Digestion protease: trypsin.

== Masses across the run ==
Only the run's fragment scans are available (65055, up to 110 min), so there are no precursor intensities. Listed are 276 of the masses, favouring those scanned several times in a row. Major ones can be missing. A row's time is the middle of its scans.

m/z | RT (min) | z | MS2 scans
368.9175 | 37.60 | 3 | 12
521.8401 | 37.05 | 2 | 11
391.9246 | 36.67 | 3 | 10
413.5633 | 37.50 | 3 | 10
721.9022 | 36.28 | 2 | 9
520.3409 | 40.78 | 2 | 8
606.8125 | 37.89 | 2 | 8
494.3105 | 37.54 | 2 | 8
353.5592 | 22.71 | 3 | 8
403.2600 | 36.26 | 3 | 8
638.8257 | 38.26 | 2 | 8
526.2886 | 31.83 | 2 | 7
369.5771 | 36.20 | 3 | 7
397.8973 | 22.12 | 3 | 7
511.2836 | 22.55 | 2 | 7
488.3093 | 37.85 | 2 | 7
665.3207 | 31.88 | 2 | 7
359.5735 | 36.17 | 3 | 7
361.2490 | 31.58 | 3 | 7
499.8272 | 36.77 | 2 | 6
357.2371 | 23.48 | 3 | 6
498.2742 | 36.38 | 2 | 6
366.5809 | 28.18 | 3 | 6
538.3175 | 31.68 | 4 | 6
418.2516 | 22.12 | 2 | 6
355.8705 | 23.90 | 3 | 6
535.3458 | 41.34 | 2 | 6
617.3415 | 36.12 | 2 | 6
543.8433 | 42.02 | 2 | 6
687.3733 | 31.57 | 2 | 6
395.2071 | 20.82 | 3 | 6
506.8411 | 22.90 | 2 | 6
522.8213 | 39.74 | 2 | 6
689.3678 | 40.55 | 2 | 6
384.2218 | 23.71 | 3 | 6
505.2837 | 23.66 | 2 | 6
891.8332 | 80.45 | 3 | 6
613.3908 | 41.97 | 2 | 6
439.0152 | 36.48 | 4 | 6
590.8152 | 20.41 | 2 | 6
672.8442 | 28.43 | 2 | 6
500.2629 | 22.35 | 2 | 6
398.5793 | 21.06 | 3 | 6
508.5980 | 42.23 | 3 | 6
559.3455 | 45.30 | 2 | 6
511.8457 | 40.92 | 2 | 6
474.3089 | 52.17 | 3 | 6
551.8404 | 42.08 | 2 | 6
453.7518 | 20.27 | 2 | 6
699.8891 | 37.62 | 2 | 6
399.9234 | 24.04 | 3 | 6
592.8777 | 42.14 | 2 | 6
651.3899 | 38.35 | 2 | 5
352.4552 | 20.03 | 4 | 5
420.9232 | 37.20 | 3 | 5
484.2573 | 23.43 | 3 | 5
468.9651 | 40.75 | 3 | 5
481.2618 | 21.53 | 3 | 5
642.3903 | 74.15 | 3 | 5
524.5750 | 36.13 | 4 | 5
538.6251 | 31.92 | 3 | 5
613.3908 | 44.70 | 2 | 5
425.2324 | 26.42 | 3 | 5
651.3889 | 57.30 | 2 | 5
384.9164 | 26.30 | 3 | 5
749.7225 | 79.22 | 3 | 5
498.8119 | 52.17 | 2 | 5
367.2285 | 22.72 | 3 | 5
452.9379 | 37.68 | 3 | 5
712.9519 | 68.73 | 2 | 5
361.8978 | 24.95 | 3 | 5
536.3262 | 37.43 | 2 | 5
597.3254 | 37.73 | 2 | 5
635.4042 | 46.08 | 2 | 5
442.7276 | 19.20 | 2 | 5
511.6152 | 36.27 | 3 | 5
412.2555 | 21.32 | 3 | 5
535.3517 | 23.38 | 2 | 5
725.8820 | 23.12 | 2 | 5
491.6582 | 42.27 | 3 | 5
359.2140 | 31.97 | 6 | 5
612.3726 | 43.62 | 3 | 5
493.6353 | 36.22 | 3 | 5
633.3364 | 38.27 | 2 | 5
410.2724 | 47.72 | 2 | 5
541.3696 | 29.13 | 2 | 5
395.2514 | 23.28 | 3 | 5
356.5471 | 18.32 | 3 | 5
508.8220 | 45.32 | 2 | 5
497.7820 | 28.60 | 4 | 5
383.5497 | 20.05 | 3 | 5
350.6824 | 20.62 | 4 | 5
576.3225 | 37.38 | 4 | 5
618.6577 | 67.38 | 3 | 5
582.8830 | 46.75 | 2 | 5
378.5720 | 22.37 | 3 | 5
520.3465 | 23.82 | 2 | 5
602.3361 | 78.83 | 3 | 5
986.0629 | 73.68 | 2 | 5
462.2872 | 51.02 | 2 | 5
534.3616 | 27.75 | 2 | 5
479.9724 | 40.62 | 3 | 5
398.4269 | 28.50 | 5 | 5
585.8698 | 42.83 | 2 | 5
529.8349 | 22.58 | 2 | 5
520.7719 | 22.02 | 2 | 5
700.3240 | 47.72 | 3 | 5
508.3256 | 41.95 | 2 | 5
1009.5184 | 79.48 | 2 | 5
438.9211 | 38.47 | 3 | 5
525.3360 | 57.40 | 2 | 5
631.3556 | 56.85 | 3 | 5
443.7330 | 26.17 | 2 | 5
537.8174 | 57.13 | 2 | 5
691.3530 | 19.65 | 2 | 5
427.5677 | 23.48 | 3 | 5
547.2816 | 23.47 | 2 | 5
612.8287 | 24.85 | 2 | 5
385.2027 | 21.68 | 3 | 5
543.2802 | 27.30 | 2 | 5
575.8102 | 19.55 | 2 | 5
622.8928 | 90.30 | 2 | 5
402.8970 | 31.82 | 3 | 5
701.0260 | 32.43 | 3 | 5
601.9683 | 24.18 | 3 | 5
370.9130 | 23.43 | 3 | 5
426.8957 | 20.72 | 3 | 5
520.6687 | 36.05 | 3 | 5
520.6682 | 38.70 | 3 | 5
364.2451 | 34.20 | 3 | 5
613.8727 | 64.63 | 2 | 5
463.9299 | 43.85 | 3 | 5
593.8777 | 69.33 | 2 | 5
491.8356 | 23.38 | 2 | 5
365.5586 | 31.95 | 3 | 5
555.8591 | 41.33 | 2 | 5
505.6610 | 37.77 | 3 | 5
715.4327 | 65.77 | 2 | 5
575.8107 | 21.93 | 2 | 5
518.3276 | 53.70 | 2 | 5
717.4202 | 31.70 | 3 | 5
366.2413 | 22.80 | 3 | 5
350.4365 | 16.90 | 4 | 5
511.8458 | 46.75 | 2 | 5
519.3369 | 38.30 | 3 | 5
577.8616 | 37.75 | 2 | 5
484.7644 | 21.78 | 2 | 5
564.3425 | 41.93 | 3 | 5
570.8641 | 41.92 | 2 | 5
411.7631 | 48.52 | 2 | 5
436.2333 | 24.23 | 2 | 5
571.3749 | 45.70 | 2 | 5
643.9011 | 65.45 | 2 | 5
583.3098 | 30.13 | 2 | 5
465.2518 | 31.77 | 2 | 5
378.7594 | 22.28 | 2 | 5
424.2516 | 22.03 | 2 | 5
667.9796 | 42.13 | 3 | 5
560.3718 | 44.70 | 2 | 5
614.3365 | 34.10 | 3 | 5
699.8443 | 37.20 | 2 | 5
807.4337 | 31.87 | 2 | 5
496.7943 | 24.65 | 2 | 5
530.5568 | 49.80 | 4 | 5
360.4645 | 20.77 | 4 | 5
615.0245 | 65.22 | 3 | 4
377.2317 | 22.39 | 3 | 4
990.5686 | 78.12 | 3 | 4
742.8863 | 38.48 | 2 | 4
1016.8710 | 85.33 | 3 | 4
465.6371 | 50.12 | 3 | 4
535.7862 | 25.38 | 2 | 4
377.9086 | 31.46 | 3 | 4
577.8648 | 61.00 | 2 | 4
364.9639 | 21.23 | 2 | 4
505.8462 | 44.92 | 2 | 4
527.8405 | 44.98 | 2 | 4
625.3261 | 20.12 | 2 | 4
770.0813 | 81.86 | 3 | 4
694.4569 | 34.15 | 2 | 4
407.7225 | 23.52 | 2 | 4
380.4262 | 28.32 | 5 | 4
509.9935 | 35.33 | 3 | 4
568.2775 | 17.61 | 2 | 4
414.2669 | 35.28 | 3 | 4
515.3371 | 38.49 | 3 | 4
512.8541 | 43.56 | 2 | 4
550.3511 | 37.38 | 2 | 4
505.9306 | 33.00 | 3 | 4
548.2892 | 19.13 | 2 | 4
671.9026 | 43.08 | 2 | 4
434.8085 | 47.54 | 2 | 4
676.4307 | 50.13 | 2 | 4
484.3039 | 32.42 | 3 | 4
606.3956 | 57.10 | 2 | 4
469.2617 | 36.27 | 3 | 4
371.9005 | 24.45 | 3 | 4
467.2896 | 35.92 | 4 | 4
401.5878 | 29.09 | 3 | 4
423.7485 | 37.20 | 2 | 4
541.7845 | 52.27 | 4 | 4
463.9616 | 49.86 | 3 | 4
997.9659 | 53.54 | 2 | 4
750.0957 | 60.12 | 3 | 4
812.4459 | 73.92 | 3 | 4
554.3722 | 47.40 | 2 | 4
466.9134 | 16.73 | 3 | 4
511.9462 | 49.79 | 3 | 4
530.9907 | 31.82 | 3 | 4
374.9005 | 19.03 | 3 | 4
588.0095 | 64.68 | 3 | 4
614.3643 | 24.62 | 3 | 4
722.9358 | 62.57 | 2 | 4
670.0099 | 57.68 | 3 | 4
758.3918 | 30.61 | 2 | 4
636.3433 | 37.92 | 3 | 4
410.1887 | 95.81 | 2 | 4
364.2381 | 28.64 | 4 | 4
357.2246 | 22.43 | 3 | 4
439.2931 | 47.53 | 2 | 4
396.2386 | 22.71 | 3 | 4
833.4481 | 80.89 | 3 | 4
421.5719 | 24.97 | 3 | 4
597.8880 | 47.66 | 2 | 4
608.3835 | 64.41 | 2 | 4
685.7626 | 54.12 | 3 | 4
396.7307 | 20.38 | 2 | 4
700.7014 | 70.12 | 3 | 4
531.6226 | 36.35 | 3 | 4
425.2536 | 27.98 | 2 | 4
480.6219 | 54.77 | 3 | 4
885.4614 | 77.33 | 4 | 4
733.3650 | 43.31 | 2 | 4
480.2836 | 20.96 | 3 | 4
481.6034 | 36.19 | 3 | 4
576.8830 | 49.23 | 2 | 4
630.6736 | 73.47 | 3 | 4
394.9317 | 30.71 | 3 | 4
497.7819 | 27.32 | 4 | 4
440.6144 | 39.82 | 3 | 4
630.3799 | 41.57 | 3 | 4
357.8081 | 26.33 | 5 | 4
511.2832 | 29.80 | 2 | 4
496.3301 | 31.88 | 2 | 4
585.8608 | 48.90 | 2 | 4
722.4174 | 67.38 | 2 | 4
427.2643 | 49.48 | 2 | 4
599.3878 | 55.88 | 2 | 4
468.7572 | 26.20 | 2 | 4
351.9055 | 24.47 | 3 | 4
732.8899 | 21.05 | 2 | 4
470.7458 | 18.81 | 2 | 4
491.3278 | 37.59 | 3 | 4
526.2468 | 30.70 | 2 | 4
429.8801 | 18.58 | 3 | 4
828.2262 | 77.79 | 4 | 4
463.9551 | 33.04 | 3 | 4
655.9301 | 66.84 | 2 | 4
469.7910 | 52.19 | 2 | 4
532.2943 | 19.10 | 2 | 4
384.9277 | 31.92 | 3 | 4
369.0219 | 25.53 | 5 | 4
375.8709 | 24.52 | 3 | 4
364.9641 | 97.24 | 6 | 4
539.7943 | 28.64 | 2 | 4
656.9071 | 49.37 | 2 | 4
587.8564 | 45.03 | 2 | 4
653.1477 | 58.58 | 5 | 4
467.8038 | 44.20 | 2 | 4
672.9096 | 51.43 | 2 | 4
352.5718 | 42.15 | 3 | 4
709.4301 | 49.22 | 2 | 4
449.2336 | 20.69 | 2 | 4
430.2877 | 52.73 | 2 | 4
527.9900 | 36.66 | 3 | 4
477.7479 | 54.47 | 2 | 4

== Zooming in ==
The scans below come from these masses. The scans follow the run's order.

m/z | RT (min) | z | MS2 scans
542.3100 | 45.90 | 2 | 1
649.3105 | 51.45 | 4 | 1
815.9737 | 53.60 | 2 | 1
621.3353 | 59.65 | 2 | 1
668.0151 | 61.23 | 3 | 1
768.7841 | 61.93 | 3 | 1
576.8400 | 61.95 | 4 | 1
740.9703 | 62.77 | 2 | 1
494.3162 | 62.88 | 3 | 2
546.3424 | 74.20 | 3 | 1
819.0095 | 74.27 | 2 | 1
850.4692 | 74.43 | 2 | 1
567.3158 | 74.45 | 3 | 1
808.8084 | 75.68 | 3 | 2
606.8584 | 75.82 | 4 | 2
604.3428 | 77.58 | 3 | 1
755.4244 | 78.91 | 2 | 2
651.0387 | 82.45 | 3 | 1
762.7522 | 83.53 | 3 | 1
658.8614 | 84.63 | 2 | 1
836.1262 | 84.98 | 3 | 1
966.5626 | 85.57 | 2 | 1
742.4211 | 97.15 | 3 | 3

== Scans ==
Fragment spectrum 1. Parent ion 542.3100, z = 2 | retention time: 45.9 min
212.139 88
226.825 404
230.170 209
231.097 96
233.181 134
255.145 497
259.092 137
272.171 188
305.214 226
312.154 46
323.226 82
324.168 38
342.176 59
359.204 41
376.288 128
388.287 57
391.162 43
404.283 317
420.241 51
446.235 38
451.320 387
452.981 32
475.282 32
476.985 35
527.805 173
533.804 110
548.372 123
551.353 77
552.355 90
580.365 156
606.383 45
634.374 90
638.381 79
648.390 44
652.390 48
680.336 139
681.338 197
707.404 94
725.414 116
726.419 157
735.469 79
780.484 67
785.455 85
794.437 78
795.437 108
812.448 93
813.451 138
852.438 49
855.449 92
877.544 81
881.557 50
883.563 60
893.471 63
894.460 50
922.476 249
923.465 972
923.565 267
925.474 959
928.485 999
Assignment: (+304.21)-VFSSSPR
Estimated confidence: very strong
Ions assigned: 255.145 -> y(2)-NH3, 272.171 -> y(2), 305.214 -> whole tag, 342.176 -> y(3)-NH3, 359.204 -> y(3), 376.288 -> a(1), 404.283 -> b(1), 446.235 -> y(4), 551.353 -> b(2), 638.381 -> b(3), 680.336 -> y(6), 707.404 -> b(4)-H2O, 725.414 -> b(4), 794.437 -> b(5)-H2O, 812.448 -> b(5)

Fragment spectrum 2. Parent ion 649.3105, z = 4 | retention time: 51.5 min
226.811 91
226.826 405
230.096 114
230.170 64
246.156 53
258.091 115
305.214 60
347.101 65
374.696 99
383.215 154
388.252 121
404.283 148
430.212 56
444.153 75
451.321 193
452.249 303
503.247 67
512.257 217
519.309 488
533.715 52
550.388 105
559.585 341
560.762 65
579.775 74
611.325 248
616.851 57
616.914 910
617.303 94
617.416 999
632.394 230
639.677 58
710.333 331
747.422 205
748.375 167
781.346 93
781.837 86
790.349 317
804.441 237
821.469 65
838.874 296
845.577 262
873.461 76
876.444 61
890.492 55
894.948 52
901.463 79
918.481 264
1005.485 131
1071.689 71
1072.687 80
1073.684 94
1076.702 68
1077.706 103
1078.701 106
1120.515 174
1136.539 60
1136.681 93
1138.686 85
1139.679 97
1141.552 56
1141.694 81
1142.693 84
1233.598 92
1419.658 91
Assignment: (+304.21)-VDLDGNPC(+57.02)GELDEQHVEHAR
Estimated confidence: very strong
Ions assigned: 230.096 -> PC(+57.02)-CO internal, 246.156 -> y(2), 258.091 -> PC(+57.02) internal, 305.214 -> whole tag, 347.101 -> C(+57.02)GE internal, 374.696 -> y(6)++, 383.215 -> y(3), 404.283 -> b(1), 430.212 -> y(7)-NH3++, 444.153 -> PC(+57.02)GE internal, 503.247 -> y(8)++, 512.257 -> y(4), 519.309 -> b(2), 559.585 -> y(14)+++, 560.762 -> y(9)++, 611.325 -> y(5), 617.303 -> y(10)++, 632.394 -> b(3), 710.333 -> y(12)++, 747.422 -> b(4), 781.346 -> y(13)-H2O++, 781.837 -> y(13)-NH3++, 790.349 -> y(13)++, 804.441 -> b(5), 838.874 -> y(14)++, 876.444 -> y(7), 890.492 -> a(6), 901.463 -> b(6)-NH3, 918.481 -> b(6), 1005.485 -> y(8), 1120.515 -> y(9), 1233.598 -> y(10), 1419.658 -> y(12)

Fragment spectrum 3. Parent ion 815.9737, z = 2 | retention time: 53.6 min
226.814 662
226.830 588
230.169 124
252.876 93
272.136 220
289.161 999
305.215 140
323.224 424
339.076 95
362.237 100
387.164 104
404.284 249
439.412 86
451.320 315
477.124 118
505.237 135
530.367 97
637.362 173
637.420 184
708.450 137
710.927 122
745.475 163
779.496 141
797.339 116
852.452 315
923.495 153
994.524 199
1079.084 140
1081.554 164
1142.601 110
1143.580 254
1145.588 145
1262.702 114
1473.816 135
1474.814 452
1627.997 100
Assignment: (+304.21)-GGFASQAASVK(+304.21)
Estimated confidence: very strong
Ions assigned: 305.215 -> whole tag, 362.237 -> b(1), 451.320 -> y(1), 637.362 -> b(4), 637.420 -> y(3), 708.450 -> y(4), 779.496 -> y(5), 852.452 -> b(6), 923.495 -> b(7), 994.524 -> b(8), 1081.554 -> b(9)

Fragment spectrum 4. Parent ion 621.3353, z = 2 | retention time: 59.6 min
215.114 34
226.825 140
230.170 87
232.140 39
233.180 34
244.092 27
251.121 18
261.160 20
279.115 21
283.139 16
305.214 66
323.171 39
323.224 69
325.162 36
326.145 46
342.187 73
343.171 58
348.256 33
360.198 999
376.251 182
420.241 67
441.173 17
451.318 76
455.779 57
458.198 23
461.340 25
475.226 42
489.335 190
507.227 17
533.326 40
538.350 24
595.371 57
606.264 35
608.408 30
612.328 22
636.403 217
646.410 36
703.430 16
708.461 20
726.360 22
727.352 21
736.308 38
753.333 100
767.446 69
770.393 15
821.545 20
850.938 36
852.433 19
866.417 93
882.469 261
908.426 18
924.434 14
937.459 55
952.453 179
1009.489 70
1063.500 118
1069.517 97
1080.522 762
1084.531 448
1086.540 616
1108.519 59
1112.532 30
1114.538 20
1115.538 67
Assignment: (+304.21)-AIFMDQGR
Estimated confidence: very strong
Ions assigned: 215.114 -> y(2)-NH3, 232.140 -> y(2), 305.214 -> whole tag, 342.187 -> y(3)-H2O, 343.171 -> y(3)-NH3, 348.256 -> a(1), 360.198 -> y(3), 376.251 -> b(1), 458.198 -> y(4)-NH3, 461.340 -> a(2), 475.226 -> y(4), 489.335 -> b(2), 507.227 -> IFMD internal, 606.264 -> y(5), 608.408 -> a(3), 612.328 -> precursor-H2O++, 636.403 -> b(3), 736.308 -> y(6)-NH3, 753.333 -> y(6), 767.446 -> b(4), 866.417 -> y(7), 882.469 -> b(5)

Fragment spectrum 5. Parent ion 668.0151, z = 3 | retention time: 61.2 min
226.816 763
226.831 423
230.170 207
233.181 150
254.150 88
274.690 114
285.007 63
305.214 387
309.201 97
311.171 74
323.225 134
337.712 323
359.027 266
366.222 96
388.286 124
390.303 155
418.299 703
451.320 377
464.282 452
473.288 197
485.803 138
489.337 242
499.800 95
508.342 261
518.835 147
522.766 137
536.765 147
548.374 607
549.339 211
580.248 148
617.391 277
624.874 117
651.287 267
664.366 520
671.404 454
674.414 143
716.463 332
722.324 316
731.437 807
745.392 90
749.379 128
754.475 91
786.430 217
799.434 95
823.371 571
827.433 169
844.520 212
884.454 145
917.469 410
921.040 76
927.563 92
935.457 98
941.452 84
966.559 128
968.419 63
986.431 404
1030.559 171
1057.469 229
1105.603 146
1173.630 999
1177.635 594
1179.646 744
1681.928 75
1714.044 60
Assignment: (+304.21)-LAQGGLTAYTAAC(+57.02)SSAR
Estimated confidence: very strong
Ions assigned: 305.214 -> whole tag, 390.303 -> a(1), 418.299 -> b(1), 489.337 -> b(2), 580.248 -> y(5), 617.391 -> b(3), 651.287 -> y(6), 674.414 -> b(4), 722.324 -> y(7), 731.437 -> b(5), 823.371 -> y(8), 844.520 -> b(6), 927.563 -> b(7)-H2O, 968.419 -> y(9)-H2O, 986.431 -> y(9), 1057.469 -> y(10)

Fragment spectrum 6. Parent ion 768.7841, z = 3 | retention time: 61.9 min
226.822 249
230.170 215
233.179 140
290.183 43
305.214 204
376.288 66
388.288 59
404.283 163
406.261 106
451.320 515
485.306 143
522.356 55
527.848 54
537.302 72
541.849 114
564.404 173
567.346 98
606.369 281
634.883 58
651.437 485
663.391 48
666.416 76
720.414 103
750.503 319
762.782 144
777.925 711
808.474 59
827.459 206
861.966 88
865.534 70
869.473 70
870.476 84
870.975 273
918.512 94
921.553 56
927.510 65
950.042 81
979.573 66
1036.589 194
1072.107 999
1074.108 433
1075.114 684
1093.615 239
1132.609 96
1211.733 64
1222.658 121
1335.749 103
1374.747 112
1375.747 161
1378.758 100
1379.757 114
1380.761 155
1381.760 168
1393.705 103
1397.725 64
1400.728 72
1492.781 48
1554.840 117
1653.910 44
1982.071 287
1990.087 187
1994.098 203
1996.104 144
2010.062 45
Assignment: (+304.21)-TMK(+304.21)LEGGNDVSLK(+304.21)
Estimated confidence: very strong
Ions assigned: 305.214 -> whole tag, 406.261 -> b(1), 451.320 -> y(1), 485.306 -> b(3)++, 537.302 -> b(2), 541.849 -> b(4)++, 564.404 -> y(2), 606.369 -> b(5)++, 634.883 -> b(6)++, 651.437 -> y(3), 663.391 -> b(7)++, 720.414 -> b(8)++, 750.503 -> y(4), 762.782 -> precursor-H2O+++, 777.925 -> b(9)++, 827.459 -> b(10)++, 861.966 -> b(11)-H2O++, 865.534 -> y(5), 870.975 -> b(11)++, 918.512 -> b(12)-H2O++, 927.510 -> b(12)++, 950.042 -> y(12)++, 979.573 -> y(6), 1036.589 -> y(7), 1093.615 -> y(8), 1211.733 -> b(5), 1222.658 -> y(9), 1335.749 -> y(10), 1554.840 -> b(9), 1653.910 -> b(10)

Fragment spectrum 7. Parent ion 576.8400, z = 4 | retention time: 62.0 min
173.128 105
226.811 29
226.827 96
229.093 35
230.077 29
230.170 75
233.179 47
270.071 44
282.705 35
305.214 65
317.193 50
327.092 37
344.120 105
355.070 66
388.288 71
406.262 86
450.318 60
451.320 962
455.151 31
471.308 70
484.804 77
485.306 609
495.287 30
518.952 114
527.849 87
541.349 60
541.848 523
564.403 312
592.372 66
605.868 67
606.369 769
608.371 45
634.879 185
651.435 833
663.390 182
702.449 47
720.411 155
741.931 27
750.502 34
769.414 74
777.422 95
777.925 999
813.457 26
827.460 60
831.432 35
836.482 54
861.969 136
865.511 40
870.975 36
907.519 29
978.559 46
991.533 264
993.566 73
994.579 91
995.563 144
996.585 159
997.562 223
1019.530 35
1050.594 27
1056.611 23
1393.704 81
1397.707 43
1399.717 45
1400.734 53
The same neutral mass as scan 6, in a different charge state and at about the same time. Recurring here: that scan's b(8)++, b(9)++, b(10)++, b(11)++, y(1), y(2), y(3) and y(4).
Assignment: (+304.21)-TMK(+304.21)LEGGNDVSLK(+304.21)
Estimated confidence: very strong
Ions assigned: 229.093 -> GGN internal, 230.077 -> ND internal, 282.705 -> y(2)++, 305.214 -> whole tag, 344.120 -> GGND internal, 406.262 -> b(1), 451.320 -> y(1), 485.306 -> b(3)++, 541.848 -> b(4)++, 564.403 -> y(2), 606.369 -> b(5)++, 634.879 -> b(6)++, 651.435 -> y(3), 663.390 -> b(7)++, 720.411 -> b(8)++, 750.502 -> y(4), 769.414 -> b(9)-NH3++, 777.925 -> b(9)++, 827.460 -> b(10)++, 861.969 -> b(11)-H2O++, 870.975 -> b(11)++

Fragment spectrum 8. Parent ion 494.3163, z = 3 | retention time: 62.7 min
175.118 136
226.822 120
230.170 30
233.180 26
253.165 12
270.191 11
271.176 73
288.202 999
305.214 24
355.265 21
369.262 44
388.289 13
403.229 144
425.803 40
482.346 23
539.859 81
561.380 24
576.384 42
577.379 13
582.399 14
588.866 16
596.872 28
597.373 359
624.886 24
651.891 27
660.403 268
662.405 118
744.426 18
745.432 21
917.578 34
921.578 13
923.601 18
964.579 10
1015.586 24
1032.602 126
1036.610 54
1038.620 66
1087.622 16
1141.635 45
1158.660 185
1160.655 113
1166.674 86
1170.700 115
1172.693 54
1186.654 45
Assignment: (+304.21)-K(+304.21)ILDDLR
Estimated confidence: very strong
Ions assigned: 175.118 -> y(1), 270.191 -> y(2)-H2O, 271.176 -> y(2)-NH3, 288.202 -> y(2), 305.214 -> whole tag, 369.262 -> b(1)++, 403.229 -> y(3), 425.803 -> b(2)++, 482.346 -> b(3)++, 539.859 -> b(4)++, 597.373 -> b(5)++, 744.426 -> y(6)

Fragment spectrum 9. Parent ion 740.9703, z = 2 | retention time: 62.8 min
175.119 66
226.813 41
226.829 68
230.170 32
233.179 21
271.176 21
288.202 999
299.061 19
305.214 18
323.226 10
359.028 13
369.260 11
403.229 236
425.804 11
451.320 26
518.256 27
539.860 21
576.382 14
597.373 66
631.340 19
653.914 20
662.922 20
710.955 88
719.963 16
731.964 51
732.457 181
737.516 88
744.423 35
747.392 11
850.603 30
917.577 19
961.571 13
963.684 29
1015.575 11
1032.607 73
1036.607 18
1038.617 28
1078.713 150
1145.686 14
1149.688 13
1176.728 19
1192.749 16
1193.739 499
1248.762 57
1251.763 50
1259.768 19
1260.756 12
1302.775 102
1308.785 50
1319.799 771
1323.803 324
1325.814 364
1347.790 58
Same neutral mass as scan 8, in a different charge state and at about the same time. Recurring here: scan 8's b(4)++, b(5)++, y(1), y(2), y(3) and y(6).
Assignment: (+304.21)-K(+304.21)ILDDLR
Estimated confidence: very strong
Ions assigned: 175.119 -> y(1), 271.176 -> y(2)-NH3, 288.202 -> y(2), 305.214 -> whole tag, 403.229 -> y(3), 518.256 -> y(4), 539.860 -> b(4)++, 597.373 -> b(5)++, 631.340 -> y(5), 653.914 -> b(6)++, 731.964 -> precursor-H2O++, 732.457 -> precursor-NH3++, 737.516 -> b(1), 744.423 -> y(6), 850.603 -> b(2), 963.684 -> b(3), 1078.713 -> b(4), 1193.739 -> b(5)

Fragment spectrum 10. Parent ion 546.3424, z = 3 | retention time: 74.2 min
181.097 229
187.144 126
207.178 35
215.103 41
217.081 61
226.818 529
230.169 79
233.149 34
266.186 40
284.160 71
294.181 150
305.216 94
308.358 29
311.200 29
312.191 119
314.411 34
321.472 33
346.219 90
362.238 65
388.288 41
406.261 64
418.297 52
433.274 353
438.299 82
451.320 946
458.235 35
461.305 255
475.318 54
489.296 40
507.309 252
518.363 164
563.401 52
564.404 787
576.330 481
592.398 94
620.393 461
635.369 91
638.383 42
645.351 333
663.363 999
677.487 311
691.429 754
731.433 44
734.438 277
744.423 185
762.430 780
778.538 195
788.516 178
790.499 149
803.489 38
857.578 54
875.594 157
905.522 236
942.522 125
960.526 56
Assignment: (+304.21)-GVDSVPTLLK(+304.21)
Estimated confidence: very strong
Ions assigned: 215.103 -> VD internal, 284.160 -> SVP internal, 294.181 -> PTL-H2O internal, 305.216 -> whole tag, 312.191 -> PTL internal, 362.238 -> b(1), 438.299 -> y(5)++, 451.320 -> y(1), 461.305 -> b(2), 564.404 -> y(2), 576.330 -> b(3), 635.369 -> a(4), 645.351 -> b(4)-H2O, 663.363 -> b(4), 677.487 -> y(3), 734.438 -> a(5), 744.423 -> b(5)-H2O, 762.430 -> b(5), 778.538 -> y(4), 857.578 -> y(5)-H2O, 875.594 -> y(5), 942.522 -> b(7)-H2O, 960.526 -> b(7)

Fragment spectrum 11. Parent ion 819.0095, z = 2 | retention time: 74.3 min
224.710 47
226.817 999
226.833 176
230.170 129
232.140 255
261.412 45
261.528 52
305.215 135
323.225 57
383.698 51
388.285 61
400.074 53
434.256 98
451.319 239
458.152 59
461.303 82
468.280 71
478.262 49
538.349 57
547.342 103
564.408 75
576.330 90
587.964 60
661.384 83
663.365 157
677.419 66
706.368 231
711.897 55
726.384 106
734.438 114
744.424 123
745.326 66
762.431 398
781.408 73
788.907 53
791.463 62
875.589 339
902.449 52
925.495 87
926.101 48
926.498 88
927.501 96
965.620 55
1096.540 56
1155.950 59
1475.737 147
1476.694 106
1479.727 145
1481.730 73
Same neutral mass as scan 10, at another charge and at about the same time. Recurring here: that scan's b(2), b(3), b(4), b(5), y(1), y(2) and y(5).
Assignment: (+304.21)-GVDSVPTLLK(+304.21)
Estimated confidence: very strong
Ions assigned: 305.215 -> whole tag, 451.319 -> y(1), 461.303 -> b(2), 564.408 -> y(2), 576.330 -> b(3), 663.365 -> b(4), 734.438 -> a(5), 744.424 -> b(5)-H2O, 762.431 -> b(5), 875.589 -> y(5)

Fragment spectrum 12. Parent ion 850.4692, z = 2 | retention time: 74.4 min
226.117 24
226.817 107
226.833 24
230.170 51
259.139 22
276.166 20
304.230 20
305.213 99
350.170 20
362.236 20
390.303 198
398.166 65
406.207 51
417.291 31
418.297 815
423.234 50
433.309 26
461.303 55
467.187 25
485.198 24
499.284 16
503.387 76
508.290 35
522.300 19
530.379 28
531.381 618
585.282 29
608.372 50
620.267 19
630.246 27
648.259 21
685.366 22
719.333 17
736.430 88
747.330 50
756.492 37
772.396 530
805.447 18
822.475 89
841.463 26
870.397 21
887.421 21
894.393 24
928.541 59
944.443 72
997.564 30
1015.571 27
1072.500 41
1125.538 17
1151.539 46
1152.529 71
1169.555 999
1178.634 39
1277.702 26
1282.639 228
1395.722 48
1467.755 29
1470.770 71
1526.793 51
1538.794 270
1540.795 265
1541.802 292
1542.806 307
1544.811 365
Assignment: (+304.21)-LIPQGDSYVFTR
Estimated confidence: very strong
Ions assigned: 226.117 -> PQ internal, 259.139 -> y(2)-NH3, 276.166 -> y(2), 305.213 -> whole tag, 350.170 -> SYV internal, 390.303 -> a(1), 398.166 -> PQGD internal, 406.207 -> y(3)-NH3, 418.297 -> b(1), 423.234 -> y(3), 485.198 -> PQGDS internal, 503.387 -> a(2), 522.300 -> y(4), 531.381 -> b(2), 585.282 -> y(10)++, 648.259 -> PQGDSY internal, 685.366 -> y(5), 756.492 -> b(4), 772.396 -> y(6), 841.463 -> precursor-H2O++, 870.397 -> y(7)-NH3, 887.421 -> y(7), 928.541 -> b(6), 944.443 -> y(8), 997.564 -> b(7)-H2O, 1015.571 -> b(7), 1072.500 -> y(9), 1151.539 -> y(10)-H2O, 1152.529 -> y(10)-NH3, 1169.555 -> y(10), 1178.634 -> b(8), 1277.702 -> b(9), 1282.639 -> y(11)

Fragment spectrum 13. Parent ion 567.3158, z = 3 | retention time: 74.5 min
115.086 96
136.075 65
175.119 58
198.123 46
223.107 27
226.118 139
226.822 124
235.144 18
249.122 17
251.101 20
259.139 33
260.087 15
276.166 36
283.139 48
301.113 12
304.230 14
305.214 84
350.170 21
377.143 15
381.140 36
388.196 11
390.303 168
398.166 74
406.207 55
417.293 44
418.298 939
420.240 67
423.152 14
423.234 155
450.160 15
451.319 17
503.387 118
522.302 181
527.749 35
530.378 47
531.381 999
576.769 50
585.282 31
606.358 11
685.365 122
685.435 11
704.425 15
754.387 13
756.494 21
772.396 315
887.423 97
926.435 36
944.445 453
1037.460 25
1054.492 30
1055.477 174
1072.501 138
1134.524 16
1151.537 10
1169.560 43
Same neutral mass as scan 12, in a different charge state and at about the same time. Recurring here: scan 12's y(4), y(5), y(6), y(7), y(8), y(9), y(10) and y(10)++.
Assignment: (+304.21)-LIPQGDSYVFTR
Estimated confidence: very strong
Ions assigned: 136.075 -> imm. Y, 175.119 -> y(1), 198.123 -> PQ-CO internal, 223.107 -> SY-CO internal, 226.118 -> PQ internal, 249.122 -> FT internal, 251.101 -> SY internal, 259.139 -> y(2)-NH3, 260.087 -> GDS internal, 276.166 -> y(2), 283.139 -> PQG internal, 301.113 -> QGD internal, 305.214 -> whole tag, 350.170 -> SYV internal, 390.303 -> a(1), 398.166 -> PQGD internal, 406.207 -> y(3)-NH3, 418.298 -> b(1), 423.152 -> GDSY internal, 423.234 -> y(3), 503.387 -> a(2), 522.302 -> y(4), 527.749 -> y(9)-H2O++, 531.381 -> b(2), 576.769 -> y(10)-NH3++, 585.282 -> y(10)++, 685.365 -> y(5), 754.387 -> y(6)-H2O, 756.494 -> b(4), 772.396 -> y(6), 887.423 -> y(7), 926.435 -> y(8)-H2O, 944.445 -> y(8), 1054.492 -> y(9)-H2O, 1055.477 -> y(9)-NH3, 1072.501 -> y(9), 1151.537 -> y(10)-H2O, 1169.560 -> y(10)

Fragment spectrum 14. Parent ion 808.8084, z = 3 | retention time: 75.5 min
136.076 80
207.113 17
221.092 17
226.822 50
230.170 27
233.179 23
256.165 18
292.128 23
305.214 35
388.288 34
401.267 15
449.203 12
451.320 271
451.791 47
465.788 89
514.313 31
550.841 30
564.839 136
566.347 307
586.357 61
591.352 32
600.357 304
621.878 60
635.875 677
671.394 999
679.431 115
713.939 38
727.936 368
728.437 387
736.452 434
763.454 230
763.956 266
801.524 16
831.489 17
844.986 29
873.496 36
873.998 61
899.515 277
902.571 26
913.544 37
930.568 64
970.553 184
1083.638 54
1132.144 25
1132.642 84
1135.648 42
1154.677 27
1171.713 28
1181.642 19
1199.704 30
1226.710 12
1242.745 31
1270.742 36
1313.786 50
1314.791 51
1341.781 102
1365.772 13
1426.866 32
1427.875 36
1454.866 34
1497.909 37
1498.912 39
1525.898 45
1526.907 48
Assignment: (+304.21)-RIINEPTAAALAYGLDK(+304.21)
Estimated confidence: very strong
Ions assigned: 136.076 -> imm. Y, 221.092 -> YG internal, 256.165 -> AAL internal, 292.128 -> AYG internal, 305.214 -> whole tag, 401.267 -> b(4)++, 449.203 -> YGLD internal, 451.320 -> y(1), 465.788 -> b(5)++, 514.313 -> b(6)++, 564.839 -> b(7)++, 566.347 -> y(2), 591.352 -> b(8)-H2O++, 600.357 -> b(8)++, 635.875 -> b(9)++, 671.394 -> b(10)++, 679.431 -> y(3), 727.936 -> b(11)++, 728.437 -> b(11)++ 13C, 736.452 -> y(4), 763.454 -> b(12)++, 763.956 -> b(12)++ 13C, 801.524 -> b(4), 844.986 -> b(13)++, 873.496 -> b(14)++, 873.998 -> b(14)++ 13C, 899.515 -> y(5), 902.571 -> a(5), 913.544 -> b(5)-NH3, 930.568 -> b(5), 970.553 -> y(6), 1083.638 -> y(7), 1154.677 -> y(8), 1171.713 -> a(8), 1199.704 -> b(8), 1242.745 -> a(9), 1270.742 -> b(9), 1313.786 -> a(10), 1314.791 -> a(10) 13C, 1341.781 -> b(10), 1426.866 -> a(11), 1427.875 -> a(11) 13C, 1454.866 -> b(11), 1497.909 -> a(12), 1498.912 -> a(12) 13C, 1525.898 -> b(12), 1526.907 -> b(12) 13C

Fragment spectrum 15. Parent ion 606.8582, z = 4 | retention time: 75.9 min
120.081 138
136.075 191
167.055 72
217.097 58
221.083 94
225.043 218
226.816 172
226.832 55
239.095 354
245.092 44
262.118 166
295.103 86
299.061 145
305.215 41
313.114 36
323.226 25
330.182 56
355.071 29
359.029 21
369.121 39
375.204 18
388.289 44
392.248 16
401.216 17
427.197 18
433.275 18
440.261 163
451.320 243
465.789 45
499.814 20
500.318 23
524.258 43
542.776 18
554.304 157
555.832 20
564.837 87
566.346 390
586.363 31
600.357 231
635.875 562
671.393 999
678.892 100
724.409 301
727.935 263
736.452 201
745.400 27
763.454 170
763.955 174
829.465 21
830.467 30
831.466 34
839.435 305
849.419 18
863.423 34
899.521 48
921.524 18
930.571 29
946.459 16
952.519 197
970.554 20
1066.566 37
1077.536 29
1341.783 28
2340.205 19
Same neutral mass as scan 14, at another charge and at about the same time. The peaks in common include scan 14's b(10)++, b(11)++, b(12)++, y(1), y(2), y(4), y(5) and y(6).
Assignment: (+304.21)-RIINEPTAAALAYGLDK(+304.21)
Estimated confidence: very strong
Ions assigned: 136.075 -> imm. Y, 305.215 -> whole tag, 451.320 -> y(1), 465.789 -> b(5)++, 555.832 -> b(7)-H2O++, 564.837 -> b(7)++, 566.346 -> y(2), 600.357 -> b(8)++, 635.875 -> b(9)++, 671.393 -> b(10)++, 727.935 -> b(11)++, 736.452 -> y(4), 763.454 -> b(12)++, 763.955 -> b(12)++ 13C, 899.521 -> y(5), 921.524 -> b(15)-NH3++, 930.571 -> b(5), 970.554 -> y(6), 1341.783 -> b(10)

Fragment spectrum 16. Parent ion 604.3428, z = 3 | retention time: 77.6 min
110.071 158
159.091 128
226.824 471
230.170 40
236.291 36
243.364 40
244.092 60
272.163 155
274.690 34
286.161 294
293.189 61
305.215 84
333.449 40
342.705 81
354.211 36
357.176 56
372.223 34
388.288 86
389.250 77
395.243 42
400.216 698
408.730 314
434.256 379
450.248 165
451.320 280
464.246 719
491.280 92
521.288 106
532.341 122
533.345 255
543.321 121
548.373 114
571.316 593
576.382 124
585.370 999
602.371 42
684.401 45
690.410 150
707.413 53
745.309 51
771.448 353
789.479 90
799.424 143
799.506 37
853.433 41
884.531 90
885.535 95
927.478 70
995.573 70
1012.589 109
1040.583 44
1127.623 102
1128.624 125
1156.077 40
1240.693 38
Assignment: (+304.21)-EHIDQLWPVLTR
Estimated confidence: very strong
Ions assigned: 110.071 -> imm. H, 159.091 -> imm. W, 244.092 -> DQ internal, 286.161 -> b(2)++, 293.189 -> y(5)++, 305.215 -> whole tag, 342.705 -> b(3)++, 357.176 -> IDQ internal, 372.223 -> y(3)-NH3, 389.250 -> y(3), 400.216 -> b(4)++, 434.256 -> b(1), 464.246 -> b(5)++, 543.321 -> a(2), 571.316 -> b(2), 585.370 -> y(5), 684.401 -> b(3), 771.448 -> y(6), 799.424 -> b(4), 884.531 -> y(7), 885.535 -> y(7) 13C, 927.478 -> b(5), 995.573 -> y(8)-NH3, 1012.589 -> y(8), 1040.583 -> b(6), 1127.623 -> y(9), 1128.624 -> y(9) 13C, 1240.693 -> y(10)

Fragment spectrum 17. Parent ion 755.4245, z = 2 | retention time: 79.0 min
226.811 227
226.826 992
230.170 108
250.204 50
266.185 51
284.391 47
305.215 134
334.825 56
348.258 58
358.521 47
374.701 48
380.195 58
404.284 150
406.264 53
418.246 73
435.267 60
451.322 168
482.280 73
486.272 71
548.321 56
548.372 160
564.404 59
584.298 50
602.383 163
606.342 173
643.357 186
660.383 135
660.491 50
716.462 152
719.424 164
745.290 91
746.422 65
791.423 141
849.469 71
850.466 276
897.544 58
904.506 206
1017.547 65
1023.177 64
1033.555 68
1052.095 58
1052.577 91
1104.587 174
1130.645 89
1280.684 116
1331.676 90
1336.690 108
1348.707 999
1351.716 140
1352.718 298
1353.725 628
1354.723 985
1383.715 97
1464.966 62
Assignment: (+304.21)-TAEIMPQFLR
Estimated confidence: very strong
Ions assigned: 305.215 -> whole tag, 406.264 -> b(1), 418.246 -> y(3)-NH3, 435.267 -> y(3), 606.342 -> b(3), 643.357 -> y(5)-NH3, 660.383 -> y(5), 719.424 -> b(4), 746.422 -> precursor-H2O++, 791.423 -> y(6), 850.466 -> b(5), 904.506 -> y(7), 1033.555 -> y(8), 1104.587 -> y(9)

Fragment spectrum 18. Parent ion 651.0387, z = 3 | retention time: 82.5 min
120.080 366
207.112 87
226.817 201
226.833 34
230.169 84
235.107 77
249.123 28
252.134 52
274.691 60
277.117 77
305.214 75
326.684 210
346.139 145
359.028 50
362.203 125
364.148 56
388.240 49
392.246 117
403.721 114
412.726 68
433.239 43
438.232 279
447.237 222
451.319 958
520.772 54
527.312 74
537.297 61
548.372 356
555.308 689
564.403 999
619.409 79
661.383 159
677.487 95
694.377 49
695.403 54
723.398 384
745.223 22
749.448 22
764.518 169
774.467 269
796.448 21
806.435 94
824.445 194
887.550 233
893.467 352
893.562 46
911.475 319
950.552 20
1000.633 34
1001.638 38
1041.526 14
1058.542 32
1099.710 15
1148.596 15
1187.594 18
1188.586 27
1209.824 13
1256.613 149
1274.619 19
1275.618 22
Assignment: (+304.21)-SYPATSFESILK(+304.21)
Estimated confidence: very strong
Ions assigned: 120.080 -> imm. F, 207.112 -> SF-CO internal, 235.107 -> SF internal, 249.123 -> FE-CO internal, 277.117 -> FE internal, 305.214 -> whole tag, 346.139 -> SFE-H2O internal, 364.148 -> SFE internal, 392.246 -> b(1), 451.319 -> y(1), 527.312 -> a(2), 537.297 -> b(2)-H2O, 555.308 -> b(2), 564.403 -> y(2), 677.487 -> y(3), 695.403 -> a(4), 723.398 -> b(4), 764.518 -> y(4), 796.448 -> a(5), 806.435 -> b(5)-H2O, 824.445 -> b(5), 893.467 -> b(6)-H2O, 893.562 -> y(5), 911.475 -> b(6), 1058.542 -> b(7), 1187.594 -> b(8), 1256.613 -> b(9)-H2O, 1274.619 -> b(9), 1275.618 -> b(9) 13C
Probably mixed in: (+304.21)-QLDLLITTEAPK(+304.21)/3 at m/z 650.73, with 548.372 -> y(2), 619.409 -> y(3), 661.383 -> b(3), 774.467 -> b(4), 887.550 -> b(5), 1000.633 -> b(6)

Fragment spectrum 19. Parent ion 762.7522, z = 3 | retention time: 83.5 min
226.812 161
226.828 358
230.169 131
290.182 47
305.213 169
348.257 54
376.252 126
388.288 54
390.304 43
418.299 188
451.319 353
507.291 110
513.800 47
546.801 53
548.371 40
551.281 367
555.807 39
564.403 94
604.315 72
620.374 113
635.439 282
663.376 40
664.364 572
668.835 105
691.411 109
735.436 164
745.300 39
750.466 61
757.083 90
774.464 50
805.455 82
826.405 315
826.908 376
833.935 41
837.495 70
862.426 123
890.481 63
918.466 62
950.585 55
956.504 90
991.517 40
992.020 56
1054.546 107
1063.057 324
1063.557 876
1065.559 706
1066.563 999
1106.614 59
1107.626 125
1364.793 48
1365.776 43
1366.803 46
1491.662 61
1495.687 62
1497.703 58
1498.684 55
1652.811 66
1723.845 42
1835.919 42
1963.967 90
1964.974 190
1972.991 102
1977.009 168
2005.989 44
Assignment: (+304.21)-AMLANMRDELSDALK(+304.21)
Estimated confidence: very strong
Ions assigned: 305.213 -> whole tag, 348.257 -> a(1), 376.252 -> b(1), 451.319 -> y(1), 507.291 -> b(2), 546.801 -> b(7)++, 564.403 -> y(2), 604.315 -> b(8)++, 620.374 -> b(3), 635.439 -> y(3), 668.835 -> b(9)++, 691.411 -> b(4), 750.466 -> y(4), 757.083 -> precursor-NH3+++, 805.455 -> b(5), 826.405 -> b(12)++, 826.908 -> b(12)++ 13C, 833.935 -> y(12)++, 837.495 -> y(5), 890.481 -> y(13)++, 918.466 -> b(14)++, 950.585 -> y(6), 1835.919 -> b(14)

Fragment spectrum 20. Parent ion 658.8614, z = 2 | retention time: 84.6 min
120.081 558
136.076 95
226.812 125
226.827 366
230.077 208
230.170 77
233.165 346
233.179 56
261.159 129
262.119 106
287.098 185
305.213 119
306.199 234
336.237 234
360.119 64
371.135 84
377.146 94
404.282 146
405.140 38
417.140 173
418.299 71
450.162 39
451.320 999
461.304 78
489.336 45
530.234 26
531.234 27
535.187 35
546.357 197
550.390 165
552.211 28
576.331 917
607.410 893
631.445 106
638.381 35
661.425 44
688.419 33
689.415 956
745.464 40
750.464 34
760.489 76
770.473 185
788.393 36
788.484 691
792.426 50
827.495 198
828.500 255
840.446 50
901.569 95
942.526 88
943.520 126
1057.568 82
Assignment: unknown

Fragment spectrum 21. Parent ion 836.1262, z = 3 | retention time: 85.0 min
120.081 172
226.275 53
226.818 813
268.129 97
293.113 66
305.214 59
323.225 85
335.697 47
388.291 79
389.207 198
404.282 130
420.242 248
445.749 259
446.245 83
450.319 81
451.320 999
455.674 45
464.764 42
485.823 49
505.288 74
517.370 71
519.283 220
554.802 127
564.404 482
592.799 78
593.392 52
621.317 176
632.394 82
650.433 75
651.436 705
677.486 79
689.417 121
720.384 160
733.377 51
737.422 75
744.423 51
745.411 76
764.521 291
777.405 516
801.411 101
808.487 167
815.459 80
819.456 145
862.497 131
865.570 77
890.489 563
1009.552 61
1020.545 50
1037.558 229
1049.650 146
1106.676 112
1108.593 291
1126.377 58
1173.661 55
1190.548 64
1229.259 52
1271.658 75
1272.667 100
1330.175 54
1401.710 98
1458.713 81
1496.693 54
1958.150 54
Assignment: (+304.21)-N(+0.98)GSGVGLFAYEGPSTLSIK(+304.21)
Estimated confidence: very strong
Ions assigned: 120.081 -> imm. F, 293.113 -> YE internal, 305.214 -> whole tag, 420.242 -> b(1), 451.320 -> y(1), 564.404 -> y(2), 621.317 -> b(4), 651.436 -> y(3), 720.384 -> b(5), 764.521 -> y(4), 777.405 -> b(6), 862.497 -> a(7), 865.570 -> y(5), 890.489 -> b(7), 1037.558 -> b(8), 1049.650 -> y(7), 1106.676 -> y(8), 1108.593 -> b(9), 1271.658 -> b(10), 1272.667 -> b(10) 13C

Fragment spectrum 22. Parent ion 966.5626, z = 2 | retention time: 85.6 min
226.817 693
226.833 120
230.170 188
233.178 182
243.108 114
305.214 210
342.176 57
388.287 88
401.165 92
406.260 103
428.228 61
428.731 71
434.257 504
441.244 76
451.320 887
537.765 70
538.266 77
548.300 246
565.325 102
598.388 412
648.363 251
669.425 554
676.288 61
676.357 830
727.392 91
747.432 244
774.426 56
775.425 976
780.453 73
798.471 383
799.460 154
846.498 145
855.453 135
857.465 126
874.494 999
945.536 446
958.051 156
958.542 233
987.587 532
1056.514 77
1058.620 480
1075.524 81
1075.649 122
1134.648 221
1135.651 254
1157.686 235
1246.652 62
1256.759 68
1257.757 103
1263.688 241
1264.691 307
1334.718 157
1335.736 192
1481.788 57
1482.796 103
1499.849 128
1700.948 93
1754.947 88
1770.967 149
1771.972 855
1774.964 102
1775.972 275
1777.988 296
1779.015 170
Assignment: (+304.21)-ENQVVLFEAFK(+304.21)
Estimated confidence: strong
Ions assigned: 243.108 -> NQ internal, 305.214 -> whole tag, 342.176 -> NQV internal, 406.260 -> a(1), 434.257 -> b(1), 441.244 -> NQVV internal, 451.320 -> y(1), 548.300 -> b(2), 598.388 -> y(2), 648.363 -> a(3), 669.425 -> y(3), 676.357 -> b(3), 747.432 -> a(4), 775.425 -> b(4), 780.453 -> y(4)-H2O, 798.471 -> y(4), 846.498 -> a(5), 857.465 -> b(5)-NH3, 874.494 -> b(5), 945.536 -> y(5), 958.051 -> precursor-NH3++, 987.587 -> b(6), 1058.620 -> y(6), 1134.648 -> b(7), 1135.651 -> b(7) 13C, 1157.686 -> y(7), 1246.652 -> b(8)-NH3, 1256.759 -> y(8), 1257.757 -> y(8) 13C, 1263.688 -> b(8), 1264.691 -> b(8) 13C, 1334.718 -> b(9), 1481.788 -> b(10)

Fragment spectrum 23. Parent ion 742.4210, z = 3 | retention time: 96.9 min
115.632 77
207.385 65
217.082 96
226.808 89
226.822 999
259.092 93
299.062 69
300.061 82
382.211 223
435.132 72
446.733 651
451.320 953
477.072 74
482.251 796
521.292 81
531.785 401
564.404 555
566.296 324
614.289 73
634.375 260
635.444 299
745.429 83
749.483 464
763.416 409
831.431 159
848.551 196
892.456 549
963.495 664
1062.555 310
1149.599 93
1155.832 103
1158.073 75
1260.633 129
Assignment: (+304.21)-ESIEEAVSEVVNALK(+304.21)
Estimated confidence: very strong
Ions assigned: 217.082 -> SE internal, 259.092 -> EE internal, 451.320 -> y(1), 521.292 -> b(2), 564.404 -> y(2), 634.375 -> b(3), 635.444 -> y(3), 749.483 -> y(4), 763.416 -> b(4), 848.551 -> y(5), 892.456 -> b(5), 963.495 -> b(6), 1062.555 -> b(7), 1149.599 -> b(8), 1260.633 -> b(9)-H2O

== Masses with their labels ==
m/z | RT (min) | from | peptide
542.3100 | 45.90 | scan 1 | (+304.21)-VFSSSPR
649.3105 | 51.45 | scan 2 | (+304.21)-VDLDGNPC(+57.02)GELDEQHVEHAR
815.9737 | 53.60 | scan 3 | (+304.21)-GGFASQAASVK(+304.21)
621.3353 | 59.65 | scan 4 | (+304.21)-AIFMDQGR
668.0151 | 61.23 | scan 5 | (+304.21)-LAQGGLTAYTAAC(+57.02)SSAR
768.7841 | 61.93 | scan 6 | (+304.21)-TMK(+304.21)LEGGNDVSLK(+304.21)
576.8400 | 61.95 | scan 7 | (+304.21)-TMK(+304.21)LEGGNDVSLK(+304.21)
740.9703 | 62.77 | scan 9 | (+304.21)-K(+304.21)ILDDLR
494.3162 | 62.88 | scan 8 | (+304.21)-K(+304.21)ILDDLR
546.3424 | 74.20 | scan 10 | (+304.21)-GVDSVPTLLK(+304.21)
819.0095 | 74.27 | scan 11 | (+304.21)-GVDSVPTLLK(+304.21)
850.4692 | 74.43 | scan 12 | (+304.21)-LIPQGDSYVFTR
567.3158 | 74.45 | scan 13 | (+304.21)-LIPQGDSYVFTR
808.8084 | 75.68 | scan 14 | (+304.21)-RIINEPTAAALAYGLDK(+304.21)
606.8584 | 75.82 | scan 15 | (+304.21)-RIINEPTAAALAYGLDK(+304.21)
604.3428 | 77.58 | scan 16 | (+304.21)-EHIDQLWPVLTR
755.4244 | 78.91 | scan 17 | (+304.21)-TAEIMPQFLR
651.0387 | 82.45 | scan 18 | (+304.21)-SYPATSFESILK(+304.21)
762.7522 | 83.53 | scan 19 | (+304.21)-AMLANMRDELSDALK(+304.21)
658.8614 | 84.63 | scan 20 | unlabelled
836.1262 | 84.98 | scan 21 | (+304.21)-N(+0.98)GSGVGLFAYEGPSTLSIK(+304.21)
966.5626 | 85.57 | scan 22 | (+304.21)-ENQVVLFEAFK(+304.21)
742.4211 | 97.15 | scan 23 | (+304.21)-ESIEEAVSEVVNALK(+304.21)